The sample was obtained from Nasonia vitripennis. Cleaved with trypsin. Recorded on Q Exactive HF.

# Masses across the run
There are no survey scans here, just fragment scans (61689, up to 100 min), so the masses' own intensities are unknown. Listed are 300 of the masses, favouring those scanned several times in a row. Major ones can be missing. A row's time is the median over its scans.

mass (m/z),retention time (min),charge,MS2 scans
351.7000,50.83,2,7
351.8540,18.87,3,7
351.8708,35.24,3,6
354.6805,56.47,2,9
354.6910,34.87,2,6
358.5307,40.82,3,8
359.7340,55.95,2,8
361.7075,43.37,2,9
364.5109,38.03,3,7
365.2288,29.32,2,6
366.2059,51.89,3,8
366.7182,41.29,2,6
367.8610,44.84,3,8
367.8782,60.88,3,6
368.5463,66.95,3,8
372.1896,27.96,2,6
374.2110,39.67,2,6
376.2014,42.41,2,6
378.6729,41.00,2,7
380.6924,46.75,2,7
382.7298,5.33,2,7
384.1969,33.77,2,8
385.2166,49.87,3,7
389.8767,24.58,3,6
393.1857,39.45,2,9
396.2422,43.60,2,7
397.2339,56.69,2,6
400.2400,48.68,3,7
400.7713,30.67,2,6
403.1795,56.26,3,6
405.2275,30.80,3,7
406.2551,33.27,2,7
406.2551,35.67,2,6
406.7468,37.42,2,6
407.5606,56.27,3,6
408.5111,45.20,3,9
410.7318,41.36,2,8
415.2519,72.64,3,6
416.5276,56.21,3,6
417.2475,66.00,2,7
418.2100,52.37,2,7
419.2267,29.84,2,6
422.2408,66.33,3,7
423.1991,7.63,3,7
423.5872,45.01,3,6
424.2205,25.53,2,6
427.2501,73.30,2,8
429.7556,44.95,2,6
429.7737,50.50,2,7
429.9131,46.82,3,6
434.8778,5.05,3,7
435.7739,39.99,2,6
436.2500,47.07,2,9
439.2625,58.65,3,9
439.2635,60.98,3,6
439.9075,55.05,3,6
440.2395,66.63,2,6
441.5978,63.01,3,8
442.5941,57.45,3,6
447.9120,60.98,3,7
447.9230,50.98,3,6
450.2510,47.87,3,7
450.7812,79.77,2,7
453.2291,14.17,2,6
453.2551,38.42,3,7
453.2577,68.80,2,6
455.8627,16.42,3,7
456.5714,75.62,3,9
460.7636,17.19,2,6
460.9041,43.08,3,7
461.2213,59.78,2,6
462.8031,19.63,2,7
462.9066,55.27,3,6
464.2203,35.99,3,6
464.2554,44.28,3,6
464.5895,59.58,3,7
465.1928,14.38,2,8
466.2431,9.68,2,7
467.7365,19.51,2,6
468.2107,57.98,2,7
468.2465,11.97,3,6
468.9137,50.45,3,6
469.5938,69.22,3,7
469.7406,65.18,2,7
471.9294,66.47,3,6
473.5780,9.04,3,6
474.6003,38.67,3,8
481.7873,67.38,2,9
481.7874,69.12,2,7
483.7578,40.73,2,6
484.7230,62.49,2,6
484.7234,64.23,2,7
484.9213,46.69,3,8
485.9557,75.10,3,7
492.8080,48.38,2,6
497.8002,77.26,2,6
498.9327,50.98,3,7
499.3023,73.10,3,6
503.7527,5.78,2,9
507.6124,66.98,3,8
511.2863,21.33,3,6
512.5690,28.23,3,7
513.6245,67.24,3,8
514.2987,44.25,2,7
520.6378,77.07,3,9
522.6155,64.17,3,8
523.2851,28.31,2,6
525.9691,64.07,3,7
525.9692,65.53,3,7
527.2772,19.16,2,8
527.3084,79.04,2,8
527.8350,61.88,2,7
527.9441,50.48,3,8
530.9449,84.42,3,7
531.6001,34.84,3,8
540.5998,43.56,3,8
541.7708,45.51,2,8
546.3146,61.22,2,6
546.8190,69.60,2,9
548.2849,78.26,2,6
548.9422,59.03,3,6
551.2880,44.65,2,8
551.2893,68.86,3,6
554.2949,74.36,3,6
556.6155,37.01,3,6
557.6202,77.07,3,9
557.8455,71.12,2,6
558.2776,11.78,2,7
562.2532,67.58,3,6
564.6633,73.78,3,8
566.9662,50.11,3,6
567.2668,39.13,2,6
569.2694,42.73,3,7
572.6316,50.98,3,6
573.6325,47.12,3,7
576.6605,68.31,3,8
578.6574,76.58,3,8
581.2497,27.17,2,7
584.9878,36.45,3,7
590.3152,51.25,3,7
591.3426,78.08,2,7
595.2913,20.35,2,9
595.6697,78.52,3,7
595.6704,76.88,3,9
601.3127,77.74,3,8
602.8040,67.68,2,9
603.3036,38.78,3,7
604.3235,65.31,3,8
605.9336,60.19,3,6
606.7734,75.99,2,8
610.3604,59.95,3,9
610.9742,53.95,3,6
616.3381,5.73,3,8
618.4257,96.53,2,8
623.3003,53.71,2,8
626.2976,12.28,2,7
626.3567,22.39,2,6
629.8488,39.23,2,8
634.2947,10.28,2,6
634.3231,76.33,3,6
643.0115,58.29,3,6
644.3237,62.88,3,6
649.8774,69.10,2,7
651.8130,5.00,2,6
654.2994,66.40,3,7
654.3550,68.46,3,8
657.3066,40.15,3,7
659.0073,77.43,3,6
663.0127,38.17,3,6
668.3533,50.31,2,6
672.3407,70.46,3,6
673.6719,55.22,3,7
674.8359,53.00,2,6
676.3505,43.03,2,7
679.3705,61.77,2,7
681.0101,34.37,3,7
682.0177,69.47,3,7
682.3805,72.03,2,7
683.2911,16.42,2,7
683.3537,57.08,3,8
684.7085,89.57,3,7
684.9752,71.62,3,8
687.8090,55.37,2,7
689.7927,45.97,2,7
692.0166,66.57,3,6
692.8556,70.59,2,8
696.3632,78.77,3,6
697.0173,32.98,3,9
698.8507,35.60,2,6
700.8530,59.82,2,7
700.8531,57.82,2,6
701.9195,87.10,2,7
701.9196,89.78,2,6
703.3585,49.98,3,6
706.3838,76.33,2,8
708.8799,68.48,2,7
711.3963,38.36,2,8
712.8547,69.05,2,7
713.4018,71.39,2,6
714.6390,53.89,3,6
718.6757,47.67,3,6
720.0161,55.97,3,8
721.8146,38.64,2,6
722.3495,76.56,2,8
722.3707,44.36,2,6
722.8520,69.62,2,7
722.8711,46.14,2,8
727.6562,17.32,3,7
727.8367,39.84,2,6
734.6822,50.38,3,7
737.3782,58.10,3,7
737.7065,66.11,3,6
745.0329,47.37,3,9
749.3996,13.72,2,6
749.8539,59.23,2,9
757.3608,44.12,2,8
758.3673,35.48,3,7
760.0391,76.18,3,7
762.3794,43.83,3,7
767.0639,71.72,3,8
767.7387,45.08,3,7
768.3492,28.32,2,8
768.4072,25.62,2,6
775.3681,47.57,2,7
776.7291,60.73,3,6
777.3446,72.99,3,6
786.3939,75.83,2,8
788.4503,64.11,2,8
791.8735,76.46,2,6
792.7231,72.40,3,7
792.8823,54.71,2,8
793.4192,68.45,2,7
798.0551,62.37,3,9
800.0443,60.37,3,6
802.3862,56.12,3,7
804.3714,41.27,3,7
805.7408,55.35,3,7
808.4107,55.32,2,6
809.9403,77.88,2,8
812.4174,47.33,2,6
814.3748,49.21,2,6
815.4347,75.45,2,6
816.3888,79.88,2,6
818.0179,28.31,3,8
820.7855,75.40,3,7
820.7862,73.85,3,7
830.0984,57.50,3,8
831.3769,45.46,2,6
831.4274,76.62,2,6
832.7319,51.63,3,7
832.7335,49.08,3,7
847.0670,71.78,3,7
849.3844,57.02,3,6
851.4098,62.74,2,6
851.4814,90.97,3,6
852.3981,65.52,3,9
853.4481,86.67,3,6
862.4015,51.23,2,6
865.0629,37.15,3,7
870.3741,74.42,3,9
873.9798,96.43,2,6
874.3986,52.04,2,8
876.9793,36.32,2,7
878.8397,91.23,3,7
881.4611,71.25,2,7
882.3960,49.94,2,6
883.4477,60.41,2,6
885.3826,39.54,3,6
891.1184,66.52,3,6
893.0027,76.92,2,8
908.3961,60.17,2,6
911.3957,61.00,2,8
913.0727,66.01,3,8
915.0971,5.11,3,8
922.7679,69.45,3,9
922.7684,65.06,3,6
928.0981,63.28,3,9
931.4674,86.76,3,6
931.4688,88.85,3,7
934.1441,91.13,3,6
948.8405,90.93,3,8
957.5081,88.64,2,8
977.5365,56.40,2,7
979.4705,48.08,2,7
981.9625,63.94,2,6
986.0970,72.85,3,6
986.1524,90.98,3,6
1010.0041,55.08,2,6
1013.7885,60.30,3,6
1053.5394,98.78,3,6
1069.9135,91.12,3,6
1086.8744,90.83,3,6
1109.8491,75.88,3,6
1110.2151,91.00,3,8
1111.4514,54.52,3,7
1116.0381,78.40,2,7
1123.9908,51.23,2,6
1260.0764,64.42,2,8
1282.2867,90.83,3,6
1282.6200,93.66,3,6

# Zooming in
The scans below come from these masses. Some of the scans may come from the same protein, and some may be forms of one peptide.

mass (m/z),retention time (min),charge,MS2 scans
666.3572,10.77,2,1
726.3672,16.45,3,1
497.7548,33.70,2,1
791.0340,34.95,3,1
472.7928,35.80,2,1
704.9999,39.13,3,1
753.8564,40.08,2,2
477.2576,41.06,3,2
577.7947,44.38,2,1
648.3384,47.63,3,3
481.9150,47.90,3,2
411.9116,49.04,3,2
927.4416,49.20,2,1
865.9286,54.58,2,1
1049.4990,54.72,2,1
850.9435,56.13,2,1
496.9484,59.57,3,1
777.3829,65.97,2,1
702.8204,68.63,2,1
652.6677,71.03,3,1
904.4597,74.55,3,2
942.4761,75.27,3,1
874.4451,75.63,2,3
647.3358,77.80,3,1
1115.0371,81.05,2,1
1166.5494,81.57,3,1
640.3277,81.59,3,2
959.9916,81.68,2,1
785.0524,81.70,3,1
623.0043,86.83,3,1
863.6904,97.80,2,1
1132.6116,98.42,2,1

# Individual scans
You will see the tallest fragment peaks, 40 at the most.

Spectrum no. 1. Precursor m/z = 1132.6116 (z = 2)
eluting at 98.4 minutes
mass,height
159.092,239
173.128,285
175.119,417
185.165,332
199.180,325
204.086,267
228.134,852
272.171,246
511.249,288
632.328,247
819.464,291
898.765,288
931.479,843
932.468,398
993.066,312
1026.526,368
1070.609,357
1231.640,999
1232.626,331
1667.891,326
What each peak is: no ion series assigned
Hits: unidentified

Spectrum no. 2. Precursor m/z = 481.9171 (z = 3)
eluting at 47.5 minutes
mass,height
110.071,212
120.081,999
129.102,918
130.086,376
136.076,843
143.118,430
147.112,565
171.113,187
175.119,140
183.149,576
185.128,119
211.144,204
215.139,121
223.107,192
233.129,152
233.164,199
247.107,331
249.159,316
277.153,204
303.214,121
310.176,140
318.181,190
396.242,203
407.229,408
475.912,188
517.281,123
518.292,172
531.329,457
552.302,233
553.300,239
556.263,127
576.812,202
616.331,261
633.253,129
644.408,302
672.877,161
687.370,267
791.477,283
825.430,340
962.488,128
What each peak is: 147.112 (y1), 552.302 (y4), 576.812 (y9^2), 129.102 (y1-H2O), 130.086 (y1-NH3), 517.281 (y8-H2O^2), 633.253 (b5-H2O), 475.912 (precursor-H2O^3), 136.076 (immonium Y)
Hits:
* QYTEELKYLEK (0.90)
Source protein: RNA-splicing ligase RtcB homolog (100123449, A0A7M7G7U7)
Likely also present: GLFIIDRK [z=2] - 171.113 (b2), 303.214 (y2), 318.181 (b3), 531.329 (y4), 644.408 (y5), 791.477 (y6)

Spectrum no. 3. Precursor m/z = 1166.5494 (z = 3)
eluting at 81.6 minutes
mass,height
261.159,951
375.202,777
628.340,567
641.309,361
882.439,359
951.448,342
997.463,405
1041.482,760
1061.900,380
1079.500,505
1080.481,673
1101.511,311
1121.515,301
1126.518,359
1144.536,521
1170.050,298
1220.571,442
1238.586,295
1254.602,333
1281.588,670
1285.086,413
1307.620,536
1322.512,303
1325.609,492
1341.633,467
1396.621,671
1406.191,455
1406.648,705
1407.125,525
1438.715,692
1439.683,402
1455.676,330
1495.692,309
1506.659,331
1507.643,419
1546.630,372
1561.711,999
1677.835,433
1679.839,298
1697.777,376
What each peak is: 882.439 (y7), 997.463 (y8), 1144.536 (y9), 1281.588 (y10), 641.309 (y10^2), 1396.621 (y11), 1495.692 (y12), 1697.777 (y14), 1101.511 (y18^2), 1170.050 (y19^2), 1220.571 (y20^2), 1285.086 (y21^2), 1341.633 (y22^2), 1455.676 (y24^2), 1561.711 (y26^2), 1041.482 (y26^3), 1079.500 (y27^3), 261.159 (b2), 375.202 (b3), 1126.518 (y9-H2O)
Hits:
* FINPDVEIETHNYNITTVDHFDEFMNTIK as its M+1 isotope (0.95)
Source protein: Ubiquitin-like modifier-activating enzyme 5 (100116228, A0A7M7IU94)

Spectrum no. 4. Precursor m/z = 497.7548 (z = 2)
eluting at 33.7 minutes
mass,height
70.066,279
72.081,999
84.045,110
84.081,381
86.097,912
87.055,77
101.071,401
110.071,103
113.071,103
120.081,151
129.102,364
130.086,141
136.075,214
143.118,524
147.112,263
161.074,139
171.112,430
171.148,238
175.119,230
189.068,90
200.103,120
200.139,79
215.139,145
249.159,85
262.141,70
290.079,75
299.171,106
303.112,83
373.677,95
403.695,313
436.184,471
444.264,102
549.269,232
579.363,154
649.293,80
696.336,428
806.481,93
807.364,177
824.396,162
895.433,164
What each peak is: 147.112 (y1), 436.184 (y3), 549.269 (y4), 696.336 (y5), 824.396 (y6), 895.433 (y7), 171.112 (b2), 299.171 (b3), 129.102 (y1-H2O), 130.086 (y1-NH3), 807.364 (y6-NH3), 403.695 (y6-H2O^2), 143.118 (a2), 200.103 (int AQ), 290.079 (int C[Carbamidomethyl]E), 72.081 (immonium V), 84.045 (immonium E-H2O), 84.081 (immonium K-NH3), 86.097 (immonium L/I), 101.071 (immonium Q), 120.081 (immonium F)
Hits:
* VAQFIC[Carbamidomethyl]EK (0.99)
Source protein: Deoxyuridine 5'-triphosphate nucleotidohydrolase (100120364, A0A7M7G8X5)

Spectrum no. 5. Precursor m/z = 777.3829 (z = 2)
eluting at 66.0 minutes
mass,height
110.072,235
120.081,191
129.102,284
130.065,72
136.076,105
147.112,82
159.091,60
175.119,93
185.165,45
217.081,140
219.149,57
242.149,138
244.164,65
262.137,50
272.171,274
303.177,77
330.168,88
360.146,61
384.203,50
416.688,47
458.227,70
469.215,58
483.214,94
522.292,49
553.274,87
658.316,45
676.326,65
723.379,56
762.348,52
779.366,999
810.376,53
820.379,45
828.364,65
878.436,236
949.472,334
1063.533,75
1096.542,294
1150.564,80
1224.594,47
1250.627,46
What each peak is: 175.119 (y1), 553.274 (y5), 779.366 (y7), 878.436 (y8), 949.472 (y9), 1096.542 (y10), 1224.594 (y11), 217.081 (b2), 330.168 (b3), 458.227 (b4), 676.326 (b6), 762.348 (y7-NH3), 658.316 (b6-H2O), 242.149 (int LQ), 120.081 (immonium F), 136.076 (immonium Y)
Hits:
* TDLQFAVPEGTYGR (0.99)
Source protein: Deoxyuridine 5'-triphosphate nucleotidohydrolase (100120364, A0A7M7G8X5)

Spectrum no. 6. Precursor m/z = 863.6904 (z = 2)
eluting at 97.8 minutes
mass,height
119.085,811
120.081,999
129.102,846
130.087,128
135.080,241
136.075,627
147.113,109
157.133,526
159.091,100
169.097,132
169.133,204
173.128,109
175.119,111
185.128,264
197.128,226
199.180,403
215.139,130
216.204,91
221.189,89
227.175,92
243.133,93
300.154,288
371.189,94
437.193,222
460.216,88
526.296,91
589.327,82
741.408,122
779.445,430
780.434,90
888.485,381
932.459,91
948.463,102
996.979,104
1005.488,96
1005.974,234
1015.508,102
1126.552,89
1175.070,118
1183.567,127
What each peak is: no ion series assigned
Hits: none found

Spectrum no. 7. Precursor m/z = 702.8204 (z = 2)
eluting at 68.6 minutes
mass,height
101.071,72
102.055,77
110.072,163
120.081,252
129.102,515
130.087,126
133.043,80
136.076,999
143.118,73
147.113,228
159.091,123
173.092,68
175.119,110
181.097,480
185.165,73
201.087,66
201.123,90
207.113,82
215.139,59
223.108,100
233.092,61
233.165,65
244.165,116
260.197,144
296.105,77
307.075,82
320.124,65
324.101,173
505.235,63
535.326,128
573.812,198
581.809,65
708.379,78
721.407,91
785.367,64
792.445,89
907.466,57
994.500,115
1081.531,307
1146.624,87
What each peak is: 147.113 (y1), 260.197 (y2), 535.326 (y4), 721.407 (y5), 792.445 (y6), 907.466 (y7), 994.500 (y8), 1081.531 (y9), 324.101 (b2), 129.102 (y1-H2O), 130.087 (y1-NH3), 296.105 (a2), 101.071 (immonium Q), 120.081 (immonium F), 133.043 (immonium C(cam)), 136.076 (immonium Y), 159.091 (immonium W)
Hits:
* YC[Carbamidomethyl]SSDAWFQIK (0.90)
Source protein: Delta(3,5)-Delta(2,4)-dienoyl-CoA isomerase, mitochondrial (A0A7M7QM24)

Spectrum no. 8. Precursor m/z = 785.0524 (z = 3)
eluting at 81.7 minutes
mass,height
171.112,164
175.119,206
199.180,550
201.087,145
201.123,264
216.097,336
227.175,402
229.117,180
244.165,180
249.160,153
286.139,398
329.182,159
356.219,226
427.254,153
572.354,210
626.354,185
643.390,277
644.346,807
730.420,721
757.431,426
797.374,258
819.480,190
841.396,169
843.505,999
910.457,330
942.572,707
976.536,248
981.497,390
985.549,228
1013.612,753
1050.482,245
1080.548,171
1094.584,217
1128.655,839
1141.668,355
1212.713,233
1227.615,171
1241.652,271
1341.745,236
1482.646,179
What each peak is: 175.119 (y1), 644.346 (y6), 757.431 (y7), 985.549 (y9), 1050.482 (b10), 1482.646 (b13), 427.254 (y8-NH3^2), 244.165 (a3)
Hits:
* ASLSDHPVNEWMDILGNGQLR as its M+1 isotope (0.90)
Source protein: peptidylprolyl isomerase (100679156, A0A7M7H695)

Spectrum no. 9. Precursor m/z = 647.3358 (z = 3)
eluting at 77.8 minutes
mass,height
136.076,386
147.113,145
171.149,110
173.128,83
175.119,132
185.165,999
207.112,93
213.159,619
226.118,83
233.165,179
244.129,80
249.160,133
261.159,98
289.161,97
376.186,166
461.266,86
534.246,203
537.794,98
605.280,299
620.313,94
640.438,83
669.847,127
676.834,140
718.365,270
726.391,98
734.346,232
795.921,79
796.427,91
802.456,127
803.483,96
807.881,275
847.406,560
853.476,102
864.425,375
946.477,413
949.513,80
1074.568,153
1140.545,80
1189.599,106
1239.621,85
What each peak is: 175.119 (y1), 289.161 (y2), 534.246 (y4), 605.280 (y5), 718.365 (y6), 847.406 (y7), 946.477 (y8), 1074.568 (y9), 537.794 (y9^2), 1189.599 (y10), 676.834 (y11^2), 734.346 (y12^2), 807.881 (y13^2), 864.425 (y14^2), 213.159 (b2), 185.165 (a2), 233.165 (int LF-CO), 244.129 (int DK), 261.159 (int LF), 376.186 (int LFD), 136.076 (immonium Y)
Hits:
* LVLFDYDKVELANMNR (0.99)
Source protein: Ubiquitin-like modifier-activating enzyme 5 (100116228, A0A7M7IU94)

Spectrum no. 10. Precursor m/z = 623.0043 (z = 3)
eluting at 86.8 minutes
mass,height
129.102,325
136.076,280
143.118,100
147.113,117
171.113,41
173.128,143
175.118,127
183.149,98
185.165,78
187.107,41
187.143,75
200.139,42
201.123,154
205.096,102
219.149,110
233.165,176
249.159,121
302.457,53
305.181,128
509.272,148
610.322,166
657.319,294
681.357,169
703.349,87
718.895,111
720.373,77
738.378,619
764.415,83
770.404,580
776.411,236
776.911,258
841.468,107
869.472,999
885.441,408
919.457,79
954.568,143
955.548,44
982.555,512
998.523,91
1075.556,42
What each peak is: 147.113 (y1), 305.181 (y3), 509.272 (y5), 610.322 (y6), 681.357 (y7), 738.378 (y8), 885.441 (y9), 998.523 (y10), 657.319 (b5), 770.404 (b6), 869.472 (b7), 982.555 (b8), 129.102 (y1-H2O), 187.107 (y2-NH3), 720.373 (y8-H2O), 205.096 (int FG)
Hits:
* [Acetyl]-TERLDLVIFGATGFTGK (0.99)
Source protein: Saccharopine dehydrogenase NADP binding domain-containing protein (A0A7M7J262)

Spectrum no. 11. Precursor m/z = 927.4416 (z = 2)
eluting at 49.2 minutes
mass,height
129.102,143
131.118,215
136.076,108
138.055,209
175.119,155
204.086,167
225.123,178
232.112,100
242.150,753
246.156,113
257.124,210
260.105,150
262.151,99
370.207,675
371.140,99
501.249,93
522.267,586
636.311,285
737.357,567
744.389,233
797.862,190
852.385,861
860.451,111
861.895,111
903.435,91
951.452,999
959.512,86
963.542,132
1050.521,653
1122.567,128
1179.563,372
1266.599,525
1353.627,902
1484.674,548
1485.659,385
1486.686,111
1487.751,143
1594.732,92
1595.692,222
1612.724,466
What each peak is: 175.119 (y1), 262.151 (y2), 522.267 (y4), 636.311 (y5), 737.357 (y6), 852.385 (y7), 951.452 (y8), 1050.521 (y9), 1179.563 (y10), 1266.599 (y11), 1353.627 (y12), 1484.674 (y13), 1612.724 (y14), 242.150 (b2), 370.207 (b3), 501.249 (b4), 1595.692 (y14-NH3), 797.862 (y14-H2O^2), 861.895 (y15-H2O^2), 225.123 (b2-NH3), 232.112 (int QM-CO), 257.124 (int QQ), 260.105 (int QM), 136.076 (immonium Y)
Hits:
* IQQMSSEVVDTNPYSR (0.99)
Source protein: Ubiquitin-like modifier-activating enzyme 5 (100116228, A0A7M7IU94)

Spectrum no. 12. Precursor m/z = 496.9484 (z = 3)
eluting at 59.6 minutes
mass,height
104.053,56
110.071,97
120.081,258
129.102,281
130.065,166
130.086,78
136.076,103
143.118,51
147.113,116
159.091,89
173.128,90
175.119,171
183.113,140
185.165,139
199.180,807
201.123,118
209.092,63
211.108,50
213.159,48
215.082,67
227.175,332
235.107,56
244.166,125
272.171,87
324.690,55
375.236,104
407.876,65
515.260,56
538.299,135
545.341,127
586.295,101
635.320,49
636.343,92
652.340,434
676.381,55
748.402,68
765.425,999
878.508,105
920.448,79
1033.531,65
What each peak is: 175.119 (y1), 375.236 (y3), 545.341 (y5), 676.381 (y6), 920.448 (y8), 1033.531 (y9), 213.159 (b2), 185.165 (a2), 104.053 (immonium M)
Hits:
* VLNKLEDMGISIR as its M+1 isotope (0.90)
Source protein: RNA-splicing ligase RtcB homolog (100123449, A0A7M7G7U7)

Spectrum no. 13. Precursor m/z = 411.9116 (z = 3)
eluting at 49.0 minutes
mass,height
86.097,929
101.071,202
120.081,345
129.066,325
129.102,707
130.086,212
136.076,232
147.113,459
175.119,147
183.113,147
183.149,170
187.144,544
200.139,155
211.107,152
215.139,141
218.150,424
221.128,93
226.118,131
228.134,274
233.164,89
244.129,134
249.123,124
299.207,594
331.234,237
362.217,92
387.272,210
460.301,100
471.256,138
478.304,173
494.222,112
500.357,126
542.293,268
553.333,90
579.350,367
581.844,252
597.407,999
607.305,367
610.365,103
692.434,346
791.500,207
What each peak is: no ion series assigned
Hits: no reliable match

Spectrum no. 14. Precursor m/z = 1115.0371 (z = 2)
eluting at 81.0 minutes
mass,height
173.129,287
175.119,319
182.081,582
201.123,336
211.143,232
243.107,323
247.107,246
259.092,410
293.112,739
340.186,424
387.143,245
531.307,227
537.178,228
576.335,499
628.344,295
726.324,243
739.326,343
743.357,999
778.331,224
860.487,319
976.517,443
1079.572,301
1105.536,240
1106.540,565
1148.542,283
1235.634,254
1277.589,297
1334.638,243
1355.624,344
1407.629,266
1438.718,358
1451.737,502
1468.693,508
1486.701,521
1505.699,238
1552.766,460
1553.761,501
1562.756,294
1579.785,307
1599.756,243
What each peak is: 576.335 (y6), 860.487 (y9), 1451.737 (y14), 1579.785 (y15), 243.107 (b2), 537.178 (b4), 778.331 (b6), 1562.756 (y15-NH3)
Hits:
* NQM[Oxidation]M[Oxidation]LQSEDFINAVTGAVTK (0.90)
Source protein: Delta(3,5)-Delta(2,4)-dienoyl-CoA isomerase, mitochondrial (A0A7M7QM24)

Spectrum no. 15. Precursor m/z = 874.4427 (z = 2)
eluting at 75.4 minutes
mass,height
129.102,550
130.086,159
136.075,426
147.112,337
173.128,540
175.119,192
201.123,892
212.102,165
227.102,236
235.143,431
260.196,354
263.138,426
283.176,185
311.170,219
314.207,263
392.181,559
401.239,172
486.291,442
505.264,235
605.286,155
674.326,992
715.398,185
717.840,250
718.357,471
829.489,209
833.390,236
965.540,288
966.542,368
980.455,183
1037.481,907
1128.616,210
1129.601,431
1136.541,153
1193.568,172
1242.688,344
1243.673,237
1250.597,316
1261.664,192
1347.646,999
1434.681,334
What each peak is: 175.119 (y1), 605.286 (y5), 718.357 (y6), 833.390 (y7), 980.455 (y8), 1037.481 (y9), 1136.541 (y10), 1193.568 (y11), 1250.597 (y12), 1347.646 (y13), 674.326 (y13^2), 1434.681 (y14), 717.840 (y14^2), 201.123 (b2), 314.207 (b3), 401.239 (b4), 173.128 (a2), 212.102 (int PGG), 311.170 (int PGGV)
Hits:
* SIISPGGVGFDINC[Carbamidomethyl]GVR (0.99)
Source protein: RNA-splicing ligase RtcB homolog (100123449, A0A7M7G7U7)
Likely also present: VYEILYHLTQPEIK [z=2] - 147.112 (y1), 260.196 (y2), 263.138 (b2), 392.181 (b3), 486.291 (y4), 505.264 (b4), 715.398 (y6), 965.540 (y8)

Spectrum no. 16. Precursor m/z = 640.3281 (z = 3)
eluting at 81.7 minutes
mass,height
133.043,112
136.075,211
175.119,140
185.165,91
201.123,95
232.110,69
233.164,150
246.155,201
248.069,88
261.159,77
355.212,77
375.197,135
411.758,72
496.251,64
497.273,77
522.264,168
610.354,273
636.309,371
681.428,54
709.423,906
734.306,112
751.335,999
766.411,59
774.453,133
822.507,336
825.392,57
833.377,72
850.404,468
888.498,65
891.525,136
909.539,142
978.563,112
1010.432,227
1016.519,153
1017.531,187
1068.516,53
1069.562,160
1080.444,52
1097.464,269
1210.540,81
What each peak is: 175.119 (y1), 246.155 (y2), 375.197 (y3), 522.264 (y4), 636.309 (y5), 751.335 (y6), 850.404 (y7), 1010.432 (y8), 1097.464 (y9), 1210.540 (y10), 497.273 (b5), 610.354 (b6), 709.423 (b7), 355.212 (b7^2), 822.507 (b8), 411.758 (b8^2), 909.539 (b9), 1069.562 (b10), 734.306 (y6-NH3), 833.377 (y7-NH3), 1080.444 (y9-NH3), 891.525 (b9-H2O), 681.428 (a7), 201.123 (int LS), 248.069 (int SC[Carbamidomethyl]), 133.043 (immonium C(cam))
Hits:
* KGPVDLVLSC[Carbamidomethyl]VDNFEAR (0.99)
Source protein: Ubiquitin-like modifier-activating enzyme 5 (100116228, A0A7M7IU94)

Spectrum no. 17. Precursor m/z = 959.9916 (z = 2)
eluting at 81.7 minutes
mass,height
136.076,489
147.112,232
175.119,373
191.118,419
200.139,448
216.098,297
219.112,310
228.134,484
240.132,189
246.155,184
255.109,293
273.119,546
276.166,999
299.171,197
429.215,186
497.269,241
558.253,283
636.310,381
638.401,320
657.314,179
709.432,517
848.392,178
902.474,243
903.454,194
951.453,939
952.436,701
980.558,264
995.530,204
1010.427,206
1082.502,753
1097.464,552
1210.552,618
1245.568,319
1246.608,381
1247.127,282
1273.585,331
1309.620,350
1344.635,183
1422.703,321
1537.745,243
Same neutral mass as scan 16, in a different charge state and at about the same time. Shared peaks include that scan's b5, b7, y1, y2, y5, y8, y9 and y10.
What each peak is: 175.119 (y1), 246.155 (y2), 636.310 (y5), 1010.427 (y8), 1097.464 (y9), 1210.552 (y10), 1309.620 (y11), 1422.703 (y12), 1537.745 (y13), 497.269 (b5), 709.432 (b7)
Hits:
* KGPVDLVLSC[Carbamidomethyl]VDNFEAR (0.99)
Source protein: Ubiquitin-like modifier-activating enzyme 5 (100116228, A0A7M7IU94)

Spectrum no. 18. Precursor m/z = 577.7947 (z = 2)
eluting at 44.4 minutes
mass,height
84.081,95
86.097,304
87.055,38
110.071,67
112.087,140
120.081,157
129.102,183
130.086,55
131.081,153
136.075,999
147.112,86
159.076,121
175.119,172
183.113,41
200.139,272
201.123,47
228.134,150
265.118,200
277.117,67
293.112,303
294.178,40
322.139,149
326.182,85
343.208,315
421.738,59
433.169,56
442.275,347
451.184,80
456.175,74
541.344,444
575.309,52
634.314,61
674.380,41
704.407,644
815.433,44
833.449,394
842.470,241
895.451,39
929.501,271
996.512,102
What each peak is: 175.119 (y1), 343.208 (y3), 442.275 (y4), 541.344 (y5), 704.407 (y6), 833.449 (y7), 996.512 (y8), 159.076 (b2), 322.139 (b3), 451.184 (b4), 326.182 (y3-NH3), 815.433 (y7-H2O), 433.169 (b4-H2O), 131.081 (a2), 265.118 (int YE-CO), 293.112 (int YE), 456.175 (int YEY), 112.087 (immonium R-NH3), 136.075 (immonium Y)
Hits:
* SAYEYVVPAR (0.99)
Source protein: Deoxyuridine 5'-triphosphate nucleotidohydrolase (100120364, A0A7M7G8X5)

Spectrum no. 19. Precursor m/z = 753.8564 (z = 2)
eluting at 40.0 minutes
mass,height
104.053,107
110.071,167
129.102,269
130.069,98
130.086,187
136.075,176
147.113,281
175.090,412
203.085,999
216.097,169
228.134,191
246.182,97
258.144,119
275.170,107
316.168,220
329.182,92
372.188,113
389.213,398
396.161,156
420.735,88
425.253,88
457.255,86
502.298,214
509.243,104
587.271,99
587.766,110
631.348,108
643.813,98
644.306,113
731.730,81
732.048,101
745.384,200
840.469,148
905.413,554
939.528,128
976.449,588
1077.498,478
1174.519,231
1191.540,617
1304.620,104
What each peak is: 147.113 (y1), 275.170 (y2), 389.213 (y3), 502.298 (y4), 745.384 (y6), 905.413 (y7), 976.449 (y8), 1077.498 (y9), 1191.540 (y10), 1304.620 (y11), 203.085 (b2), 316.168 (b3), 129.102 (y1-H2O), 130.086 (y1-NH3), 258.144 (y2-NH3), 372.188 (y3-NH3), 1174.519 (y10-NH3), 587.271 (y10-H2O^2), 587.766 (y10-NH3^2), 643.813 (y11-H2O^2), 644.306 (y11-NH3^2), 175.090 (a2), 216.097 (int NT), 228.134 (int IN), 329.182 (int INT), 104.053 (immonium M)
Hits:
* MAINTAC[Carbamidomethyl]NELNQK (0.99)
Source protein: Ubiquitin-like modifier-activating enzyme 5 (100116228, A0A7M7IU94)

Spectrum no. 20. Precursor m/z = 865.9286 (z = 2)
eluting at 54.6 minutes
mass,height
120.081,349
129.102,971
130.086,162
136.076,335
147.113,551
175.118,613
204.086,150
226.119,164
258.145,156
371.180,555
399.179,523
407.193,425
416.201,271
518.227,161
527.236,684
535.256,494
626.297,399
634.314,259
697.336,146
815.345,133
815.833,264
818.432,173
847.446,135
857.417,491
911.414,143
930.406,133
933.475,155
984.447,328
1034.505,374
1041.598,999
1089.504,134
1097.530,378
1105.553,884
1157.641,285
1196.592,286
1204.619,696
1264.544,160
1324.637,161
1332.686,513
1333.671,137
What each peak is: 147.113 (y1), 407.193 (y3), 535.256 (y4), 634.314 (y5), 818.432 (y7), 933.475 (y8), 1034.505 (y9), 1105.553 (y10), 1204.619 (y11), 1332.686 (y12), 399.179 (b4), 527.236 (b5), 626.297 (b6), 697.336 (b7), 984.447 (b10), 1097.530 (b11), 1196.592 (b12), 1324.637 (b13), 129.102 (y1-H2O), 130.086 (y1-NH3), 258.145 (y2-H2O), 518.227 (y4-NH3), 371.180 (a4), 857.417 (precursor-NH3^2), 120.081 (immonium F)
Hits:
* GFGHQVATDALVQMEK (0.99)
Source protein: RNA-splicing ligase RtcB homolog (100123449, A0A7M7G7U7)

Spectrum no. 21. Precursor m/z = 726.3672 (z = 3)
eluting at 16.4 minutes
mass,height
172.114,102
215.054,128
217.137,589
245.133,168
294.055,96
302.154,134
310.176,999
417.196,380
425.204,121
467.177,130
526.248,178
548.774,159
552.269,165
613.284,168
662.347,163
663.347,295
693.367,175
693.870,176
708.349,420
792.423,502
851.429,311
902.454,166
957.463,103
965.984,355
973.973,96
What each peak is: 792.423 (y8), 851.429 (y16^2), 965.984 (y19^2), 245.133 (b2), 302.154 (b3), 957.463 (y19-NH3^2), 217.137 (a2)
Hits:
* MLGATPDNKQNNVGTASSNKK as its M+2 isotope (0.60)
* none of these (0.40)
Source protein: peptidylprolyl isomerase (100679156, A0A7M7H695), if the peptide is right

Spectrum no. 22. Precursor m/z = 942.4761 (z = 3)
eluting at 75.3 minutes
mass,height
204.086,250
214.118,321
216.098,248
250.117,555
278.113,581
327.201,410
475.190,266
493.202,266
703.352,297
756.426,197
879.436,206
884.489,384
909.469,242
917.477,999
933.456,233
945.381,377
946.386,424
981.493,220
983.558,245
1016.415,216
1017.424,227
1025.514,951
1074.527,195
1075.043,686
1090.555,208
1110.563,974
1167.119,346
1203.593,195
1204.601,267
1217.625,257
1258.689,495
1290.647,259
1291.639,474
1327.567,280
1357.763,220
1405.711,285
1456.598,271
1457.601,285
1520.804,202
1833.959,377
What each peak is: 756.426 (y6), 884.489 (y7), 983.558 (y8), 1258.689 (y10), 1357.763 (y11), 1520.804 (y12), 1833.959 (y15), 917.477 (y15^2), 1025.514 (y17^2), 1075.043 (y18^2), 1110.563 (y19^2), 1167.119 (y20^2), 1217.625 (y21^2), 278.113 (b2), 493.202 (b4), 475.190 (b4-H2O), 250.117 (a2), 216.098 (int NT)
Hits:
* NYNTLAVSEPSEYVFQVQLNRPEK (0.99)
Source protein: Delta(3,5)-Delta(2,4)-dienoyl-CoA isomerase, mitochondrial (A0A7M7QM24)

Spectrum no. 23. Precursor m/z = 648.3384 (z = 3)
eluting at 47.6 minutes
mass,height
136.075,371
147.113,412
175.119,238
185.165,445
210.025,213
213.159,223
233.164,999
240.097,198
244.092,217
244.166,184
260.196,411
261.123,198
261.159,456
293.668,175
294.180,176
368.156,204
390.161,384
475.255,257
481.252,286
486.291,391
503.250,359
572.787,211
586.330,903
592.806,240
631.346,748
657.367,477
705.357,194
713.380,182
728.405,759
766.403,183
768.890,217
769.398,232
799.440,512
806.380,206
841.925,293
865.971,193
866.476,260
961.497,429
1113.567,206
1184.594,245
What each peak is: 147.113 (y1), 586.330 (y5), 293.668 (y5^2), 657.367 (y6), 728.405 (y7), 799.440 (y8), 1113.567 (y11), 1184.594 (y12), 592.806 (y12^2), 713.380 (y14^2), 841.925 (y16^2), 261.159 (b2), 768.890 (y15-NH3^2), 233.164 (a2), 244.092 (int EN), 769.398 (y15-NH3^2 isotope)
Hits:
* FLEQQLAENAAAAPARDK (0.99)
Source protein: Ubiquitin-like modifier-activating enzyme 5 (100116228, A0A7M7IU94)

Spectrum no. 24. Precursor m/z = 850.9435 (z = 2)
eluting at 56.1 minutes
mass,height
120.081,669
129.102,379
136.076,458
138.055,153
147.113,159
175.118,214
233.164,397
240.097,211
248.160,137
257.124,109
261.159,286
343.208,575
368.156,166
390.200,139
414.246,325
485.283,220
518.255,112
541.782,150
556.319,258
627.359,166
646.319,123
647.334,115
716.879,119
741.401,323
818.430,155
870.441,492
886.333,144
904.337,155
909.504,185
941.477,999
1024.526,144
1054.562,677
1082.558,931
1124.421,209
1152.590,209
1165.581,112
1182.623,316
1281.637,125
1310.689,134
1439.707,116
What each peak is: 175.118 (y1), 343.208 (y3), 414.246 (y4), 485.283 (y5), 556.319 (y6), 627.359 (y7), 741.401 (y8), 870.441 (y9), 941.477 (y10), 1054.562 (y11), 1182.623 (y12), 1310.689 (y13), 261.159 (b2), 390.200 (b3), 518.255 (b4), 646.319 (b5), 647.334 (y13-NH3^2), 233.164 (a2), 257.124 (int QQ), 120.081 (immonium F)
Hits:
* FLEQQLAENAAAAPAR as its M+1 isotope (0.99)
Source protein: Ubiquitin-like modifier-activating enzyme 5 (100116228, A0A7M7IU94)

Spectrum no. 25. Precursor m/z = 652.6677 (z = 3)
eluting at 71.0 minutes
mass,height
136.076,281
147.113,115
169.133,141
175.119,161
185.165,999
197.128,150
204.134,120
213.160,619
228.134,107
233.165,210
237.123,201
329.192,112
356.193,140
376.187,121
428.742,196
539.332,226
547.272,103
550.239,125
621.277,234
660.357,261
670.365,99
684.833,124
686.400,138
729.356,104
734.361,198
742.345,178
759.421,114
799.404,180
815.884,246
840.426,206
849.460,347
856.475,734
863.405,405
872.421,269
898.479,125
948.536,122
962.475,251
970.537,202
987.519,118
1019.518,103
Relative to scan 9, the neutral mass is about 16.00 Da heavier. The peaks in common include that scan's b2 and y1. Shifted by that mass: that scan's y4 to 550.239, y5 to 621.277, y6 to 734.361, y7 to 863.405, y8 to 962.475.
What each peak is: 175.119 (y1), 550.239 (y4), 621.277 (y5), 734.361 (y6), 863.405 (y7), 962.475 (y8), 684.833 (y11^2), 742.345 (y12^2), 815.884 (y13^2), 872.421 (y14^2), 213.160 (b2), 670.365 (y6-CH4SO), 799.404 (y7-CH4SO), 898.479 (y8-CH4SO), 840.426 (y14-CH4SO^2), 185.165 (a2), 376.187 (int LFD), 136.076 (immonium Y)
Hits:
* LVLFDYDKVELANM[Oxidation]NR (0.99)
Source protein: Ubiquitin-like modifier-activating enzyme 5 (100116228, A0A7M7IU94)
Likely also present: IKPTTPFGQMPVLEVDGK [z=3] - 147.113 (y1), 204.134 (y2), 547.272 (y5), 660.357 (y6), 759.421 (y7), 856.475 (y8), 970.537 (b9), 987.519 (y9)

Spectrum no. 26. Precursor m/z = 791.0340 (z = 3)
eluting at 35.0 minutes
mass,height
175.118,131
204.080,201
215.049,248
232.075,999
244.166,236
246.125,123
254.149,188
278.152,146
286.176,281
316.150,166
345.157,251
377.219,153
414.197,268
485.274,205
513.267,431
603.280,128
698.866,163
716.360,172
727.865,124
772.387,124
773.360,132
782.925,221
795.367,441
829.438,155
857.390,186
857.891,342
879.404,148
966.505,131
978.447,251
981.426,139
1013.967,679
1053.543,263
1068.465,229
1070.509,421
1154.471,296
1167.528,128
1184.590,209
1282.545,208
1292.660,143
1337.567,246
What each peak is: 795.367 (y6), 981.426 (y8), 1068.465 (y9), 1167.528 (y10), 1282.545 (y11), 978.447 (y17^2), 1013.967 (y18^2), 1070.509 (y19^2), 232.075 (b2), 345.157 (b3), 204.080 (a2)
Hits:
* AC[Carbamidomethyl]IAAQTHHVDVSGEPQYMEK (0.90)
Source protein: Saccharopine dehydrogenase NADP binding domain-containing protein (A0A7M7J262)

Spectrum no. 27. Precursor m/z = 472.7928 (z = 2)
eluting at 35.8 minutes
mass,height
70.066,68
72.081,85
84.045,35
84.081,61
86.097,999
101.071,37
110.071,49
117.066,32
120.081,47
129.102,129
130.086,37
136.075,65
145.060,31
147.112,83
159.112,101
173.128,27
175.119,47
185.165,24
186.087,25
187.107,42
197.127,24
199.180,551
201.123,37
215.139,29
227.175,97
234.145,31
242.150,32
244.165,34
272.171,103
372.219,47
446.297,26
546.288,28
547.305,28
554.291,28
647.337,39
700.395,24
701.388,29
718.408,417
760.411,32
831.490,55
What each peak is: 147.112 (y1), 446.297 (y4), 718.408 (y7), 831.490 (y8), 227.175 (b2), 129.102 (y1-H2O), 130.086 (y1-NH3), 215.139 (y4-NH3^2), 700.395 (y7-H2O), 701.388 (y7-NH3), 199.180 (a2), 117.066 (int GS-CO), 145.060 (int GS), 173.128 (int SL-CO), 201.123 (int SL), 72.081 (immonium V), 84.045 (immonium Q-NH3), 84.081 (immonium K-NH3), 86.097 (immonium L/I), 101.071 (immonium Q)
Hits:
* IIGSQSLVK (0.99)
Source protein: Delta(3,5)-Delta(2,4)-dienoyl-CoA isomerase, mitochondrial (A0A7M7QM24)

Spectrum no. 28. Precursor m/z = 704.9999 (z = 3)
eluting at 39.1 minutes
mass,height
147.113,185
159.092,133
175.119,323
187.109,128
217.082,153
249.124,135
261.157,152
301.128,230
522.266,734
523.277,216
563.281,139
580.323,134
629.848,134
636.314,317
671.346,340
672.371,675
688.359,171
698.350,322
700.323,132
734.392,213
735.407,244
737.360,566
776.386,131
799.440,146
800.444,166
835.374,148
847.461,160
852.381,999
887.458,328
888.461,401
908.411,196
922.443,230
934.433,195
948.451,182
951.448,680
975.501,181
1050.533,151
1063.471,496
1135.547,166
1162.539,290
Compared with scan 11, the neutral mass is about 259.11 Da heavier. Recurring here: that scan's y1, y4, y5, y6, y7, y8 and y9.
What each peak is: 175.119 (y1), 522.266 (y4), 636.314 (y5), 737.360 (y6), 852.381 (y7), 951.448 (y8), 1050.533 (y9), 934.433 (b8), 1063.471 (b9), 1162.539 (b10), 835.374 (y7-NH3), 217.082 (int SE)
Hits:
* DKIQQM[Oxidation]SSEVVDTNPYSR (0.90)
Source protein: Ubiquitin-like modifier-activating enzyme 5 (100116228, A0A7M7IU94)

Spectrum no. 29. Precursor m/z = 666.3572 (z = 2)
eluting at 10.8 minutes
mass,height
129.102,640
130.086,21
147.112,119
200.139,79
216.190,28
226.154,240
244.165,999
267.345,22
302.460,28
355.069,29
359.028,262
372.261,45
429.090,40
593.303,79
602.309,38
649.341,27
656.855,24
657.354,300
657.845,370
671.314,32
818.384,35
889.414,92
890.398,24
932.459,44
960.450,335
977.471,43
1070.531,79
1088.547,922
What each peak is: 147.112 (y1), 244.165 (y2), 372.261 (y3), 671.314 (b5), 818.384 (b6), 889.414 (b7), 960.450 (b8), 1088.547 (b9), 593.303 (b10^2), 129.102 (y1-H2O), 130.086 (y1-NH3), 226.154 (y2-H2O), 1070.531 (b9-H2O), 932.459 (a8), 657.354 (precursor-H2O^2), 657.845 (precursor-NH3^2), 200.139 (int AK)
Hits:
* QRQEEFAAKPK (0.99)
Source protein: Ubiquitin-like modifier-activating enzyme 5 (100116228, A0A7M7IU94)

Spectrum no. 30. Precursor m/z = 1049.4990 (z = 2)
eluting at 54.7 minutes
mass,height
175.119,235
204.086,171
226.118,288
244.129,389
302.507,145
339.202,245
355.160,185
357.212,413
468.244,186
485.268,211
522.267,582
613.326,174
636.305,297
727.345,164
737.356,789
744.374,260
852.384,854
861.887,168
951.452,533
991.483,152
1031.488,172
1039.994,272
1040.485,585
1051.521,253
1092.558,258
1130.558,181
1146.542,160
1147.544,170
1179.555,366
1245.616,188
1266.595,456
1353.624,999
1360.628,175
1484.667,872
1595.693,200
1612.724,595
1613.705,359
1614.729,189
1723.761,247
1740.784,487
What each peak is: 175.119 (y1), 522.267 (y4), 636.305 (y5), 737.356 (y6), 852.384 (y7), 951.452 (y8), 1179.555 (y10), 1266.595 (y11), 1353.624 (y12), 1484.667 (y13), 1612.724 (y14), 1740.784 (y15), 991.483 (y17^2), 244.129 (b2), 357.212 (b3), 485.268 (b4), 613.326 (b5), 744.374 (b6), 1146.542 (b10), 1245.616 (b11), 1360.628 (b12), 1595.693 (y14-NH3), 1723.761 (y15-NH3), 861.887 (y15-H2O^2), 226.118 (b2-H2O), 339.202 (b3-H2O), 468.244 (b4-NH3), 727.345 (b6-NH3), 1039.994 (precursor-H2O^2), 1040.485 (precursor-NH3^2), 1147.544 (b10 isotope)
Hits:
* DKIQQMSSEVVDTNPYSR as its M+1 isotope (0.99)
Source protein: Ubiquitin-like modifier-activating enzyme 5 (100116228, A0A7M7IU94)

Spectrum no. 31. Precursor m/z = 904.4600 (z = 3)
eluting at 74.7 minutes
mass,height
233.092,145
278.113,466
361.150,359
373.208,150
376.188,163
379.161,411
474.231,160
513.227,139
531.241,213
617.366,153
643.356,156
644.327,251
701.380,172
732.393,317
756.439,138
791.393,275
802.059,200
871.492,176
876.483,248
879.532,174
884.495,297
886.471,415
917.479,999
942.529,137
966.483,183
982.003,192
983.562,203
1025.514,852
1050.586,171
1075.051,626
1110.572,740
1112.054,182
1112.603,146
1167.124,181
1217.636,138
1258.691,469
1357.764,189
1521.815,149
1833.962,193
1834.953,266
Compared with scan 22, the neutral mass is about 114.05 Da lighter. Recurring here: that scan's y11, y15, y15^2, y17^2, y18^2, y19^2, y20^2 and y21^2. Shifted by that mass: that scan's b4 to 379.161 (b3 here).
What each peak is: 373.208 (y3), 643.356 (y5), 756.439 (y6), 884.495 (y7), 983.562 (y8), 1258.691 (y10), 1357.764 (y11), 1833.962 (y15), 917.479 (y15^2), 982.003 (y16^2), 1025.514 (y17^2), 1075.051 (y18^2), 1110.572 (y19^2), 1167.124 (y20^2), 1217.636 (y21^2), 278.113 (b2), 379.161 (b3), 361.150 (b3-H2O), 474.231 (b4-H2O), 1834.953 (y15 isotope)
Hits:
* YNTLAVSEPSEYVFQVQLNRPEK (0.99)
Source protein: Delta(3,5)-Delta(2,4)-dienoyl-CoA isomerase, mitochondrial (A0A7M7QM24)

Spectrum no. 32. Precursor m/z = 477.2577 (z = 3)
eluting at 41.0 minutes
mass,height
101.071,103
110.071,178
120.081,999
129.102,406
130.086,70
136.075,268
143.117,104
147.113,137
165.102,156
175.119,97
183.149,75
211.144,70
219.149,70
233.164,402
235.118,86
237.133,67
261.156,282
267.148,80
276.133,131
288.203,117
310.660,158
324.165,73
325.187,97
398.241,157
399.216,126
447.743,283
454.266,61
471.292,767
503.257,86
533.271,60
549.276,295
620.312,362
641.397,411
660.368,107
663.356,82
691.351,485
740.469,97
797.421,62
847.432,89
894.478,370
What each peak is: 147.113 (y1), 660.368 (y6), 797.421 (y7), 399.216 (y7^2), 894.478 (y8), 447.743 (y8^2), 261.156 (b2), 129.102 (y1-H2O), 130.086 (y1-NH3), 503.257 (y9-NH3^2), 233.164 (a2), 101.071 (immonium Q), 110.071 (immonium H), 120.081 (immonium F)
Hits:
* LFFQPHQVGQTK (0.90)
Source protein: Ubiquitin-like modifier-activating enzyme 5 (100116228, A0A7M7IU94)
Likely also present: HVSPAGAAVGIPLNK [z=3] - 237.133 (b2), 324.165 (b3), 471.292 (y4), 549.276 (b6), 620.312 (b7), 641.397 (y6), 691.351 (b8), 740.469 (y7)

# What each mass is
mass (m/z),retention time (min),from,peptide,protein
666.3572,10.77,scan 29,QRQEEFAAKPK,Ubiquitin-like modifier-activating enzyme 5 (A0A7M7IU94)
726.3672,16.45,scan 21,MLGATPDNKQNNVGTASSNKK as its M+2 isotope (uncertain),"peptidylprolyl isomerase (A0A7M7H695), if the peptide is right"
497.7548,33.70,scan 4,VAQFIC[Carbamidomethyl]EK,Deoxyuridine 5'-triphosphate nucleotidohydrolase (A0A7M7G8X5)
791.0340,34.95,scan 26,AC[Carbamidomethyl]IAAQTHHVDVSGEPQYMEK,Saccharopine dehydrogenase NADP binding domain-containing protein (A0A7M7J262)
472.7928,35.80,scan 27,IIGSQSLVK,"Delta(3,5)-Delta(2,4)-dienoyl-CoA isomerase, mitochondrial (A0A7M7QM24)"
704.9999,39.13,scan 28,DKIQQM[Oxidation]SSEVVDTNPYSR,Ubiquitin-like modifier-activating enzyme 5 (A0A7M7IU94)
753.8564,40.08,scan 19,MAINTAC[Carbamidomethyl]NELNQK,Ubiquitin-like modifier-activating enzyme 5 (A0A7M7IU94)
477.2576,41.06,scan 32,LFFQPHQVGQTK,Ubiquitin-like modifier-activating enzyme 5 (A0A7M7IU94)
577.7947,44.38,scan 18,SAYEYVVPAR,Deoxyuridine 5'-triphosphate nucleotidohydrolase (A0A7M7G8X5)
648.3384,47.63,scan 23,FLEQQLAENAAAAPARDK,Ubiquitin-like modifier-activating enzyme 5 (A0A7M7IU94)
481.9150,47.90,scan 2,QYTEELKYLEK,RNA-splicing ligase RtcB homolog (A0A7M7G7U7)
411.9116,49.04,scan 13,unassigned,-
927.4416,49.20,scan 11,IQQMSSEVVDTNPYSR,Ubiquitin-like modifier-activating enzyme 5 (A0A7M7IU94)
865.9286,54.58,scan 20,GFGHQVATDALVQMEK,RNA-splicing ligase RtcB homolog (A0A7M7G7U7)
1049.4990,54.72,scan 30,DKIQQMSSEVVDTNPYSR as its M+1 isotope,Ubiquitin-like modifier-activating enzyme 5 (A0A7M7IU94)
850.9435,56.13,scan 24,FLEQQLAENAAAAPAR as its M+1 isotope,Ubiquitin-like modifier-activating enzyme 5 (A0A7M7IU94)
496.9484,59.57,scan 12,VLNKLEDMGISIR as its M+1 isotope,RNA-splicing ligase RtcB homolog (A0A7M7G7U7)
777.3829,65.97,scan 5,TDLQFAVPEGTYGR,Deoxyuridine 5'-triphosphate nucleotidohydrolase (A0A7M7G8X5)
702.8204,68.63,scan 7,YC[Carbamidomethyl]SSDAWFQIK,"Delta(3,5)-Delta(2,4)-dienoyl-CoA isomerase, mitochondrial (A0A7M7QM24)"
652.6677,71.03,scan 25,LVLFDYDKVELANM[Oxidation]NR,Ubiquitin-like modifier-activating enzyme 5 (A0A7M7IU94)
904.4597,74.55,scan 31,YNTLAVSEPSEYVFQVQLNRPEK,"Delta(3,5)-Delta(2,4)-dienoyl-CoA isomerase, mitochondrial (A0A7M7QM24)"
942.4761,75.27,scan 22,NYNTLAVSEPSEYVFQVQLNRPEK,"Delta(3,5)-Delta(2,4)-dienoyl-CoA isomerase, mitochondrial (A0A7M7QM24)"
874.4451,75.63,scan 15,SIISPGGVGFDINC[Carbamidomethyl]GVR,RNA-splicing ligase RtcB homolog (A0A7M7G7U7)
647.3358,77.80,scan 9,LVLFDYDKVELANMNR,Ubiquitin-like modifier-activating enzyme 5 (A0A7M7IU94)
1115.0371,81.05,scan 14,NQM[Oxidation]M[Oxidation]LQSEDFINAVTGAVTK,"Delta(3,5)-Delta(2,4)-dienoyl-CoA isomerase, mitochondrial (A0A7M7QM24)"
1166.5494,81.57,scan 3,FINPDVEIETHNYNITTVDHFDEFMNTIK as its M+1 isotope,Ubiquitin-like modifier-activating enzyme 5 (A0A7M7IU94)
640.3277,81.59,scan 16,KGPVDLVLSC[Carbamidomethyl]VDNFEAR,Ubiquitin-like modifier-activating enzyme 5 (A0A7M7IU94)
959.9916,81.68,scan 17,KGPVDLVLSC[Carbamidomethyl]VDNFEAR,Ubiquitin-like modifier-activating enzyme 5 (A0A7M7IU94)
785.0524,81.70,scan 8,ASLSDHPVNEWMDILGNGQLR as its M+1 isotope,peptidylprolyl isomerase (A0A7M7H695)
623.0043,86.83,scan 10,[Acetyl]-TERLDLVIFGATGFTGK,Saccharopine dehydrogenase NADP binding domain-containing protein (A0A7M7J262)
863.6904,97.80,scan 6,unassigned,-
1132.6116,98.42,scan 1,unassigned,-

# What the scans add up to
- Scans 2, 12, 15 and 20: 4 peptides of RNA-splicing ligase RtcB homolog (100123449, A0A7M7G7U7). These scans cover residues 5-15, 110-126, 265-280 and 449-461 of its 506 residues.
- Scans 3, 9, 11, 16, 17, 19, 23, 24, 25, 28, 29, 30 and 32: 10 peptides of Ubiquitin-like modifier-activating enzyme 5 (100116228, A0A7M7IU94). These scans cover residues 13-46, 91-118, 128-156, 162-191 and 300-310 of its 387 residues.
- Scans 4, 5 and 18: 3 peptides of Deoxyuridine 5'-triphosphate nucleotidohydrolase (100120364, A0A7M7G8X5). These scans cover residues 35-44, 51-64 and 112-119 of its 147 residues.
- Scans 7, 14, 22, 27 and 31: 5 peptides of Delta(3,5)-Delta(2,4)-dienoyl-CoA isomerase, mitochondrial (A0A7M7QM24). These scans cover residues 55-78, 188-198, 217-225 and 300-319 of its 328 residues.
- Scans 10 and 26: 2 peptides of Saccharopine dehydrogenase NADP binding domain-containing protein (A0A7M7J262). These scans cover residues 5-21 and 102-122 of its 425 residues.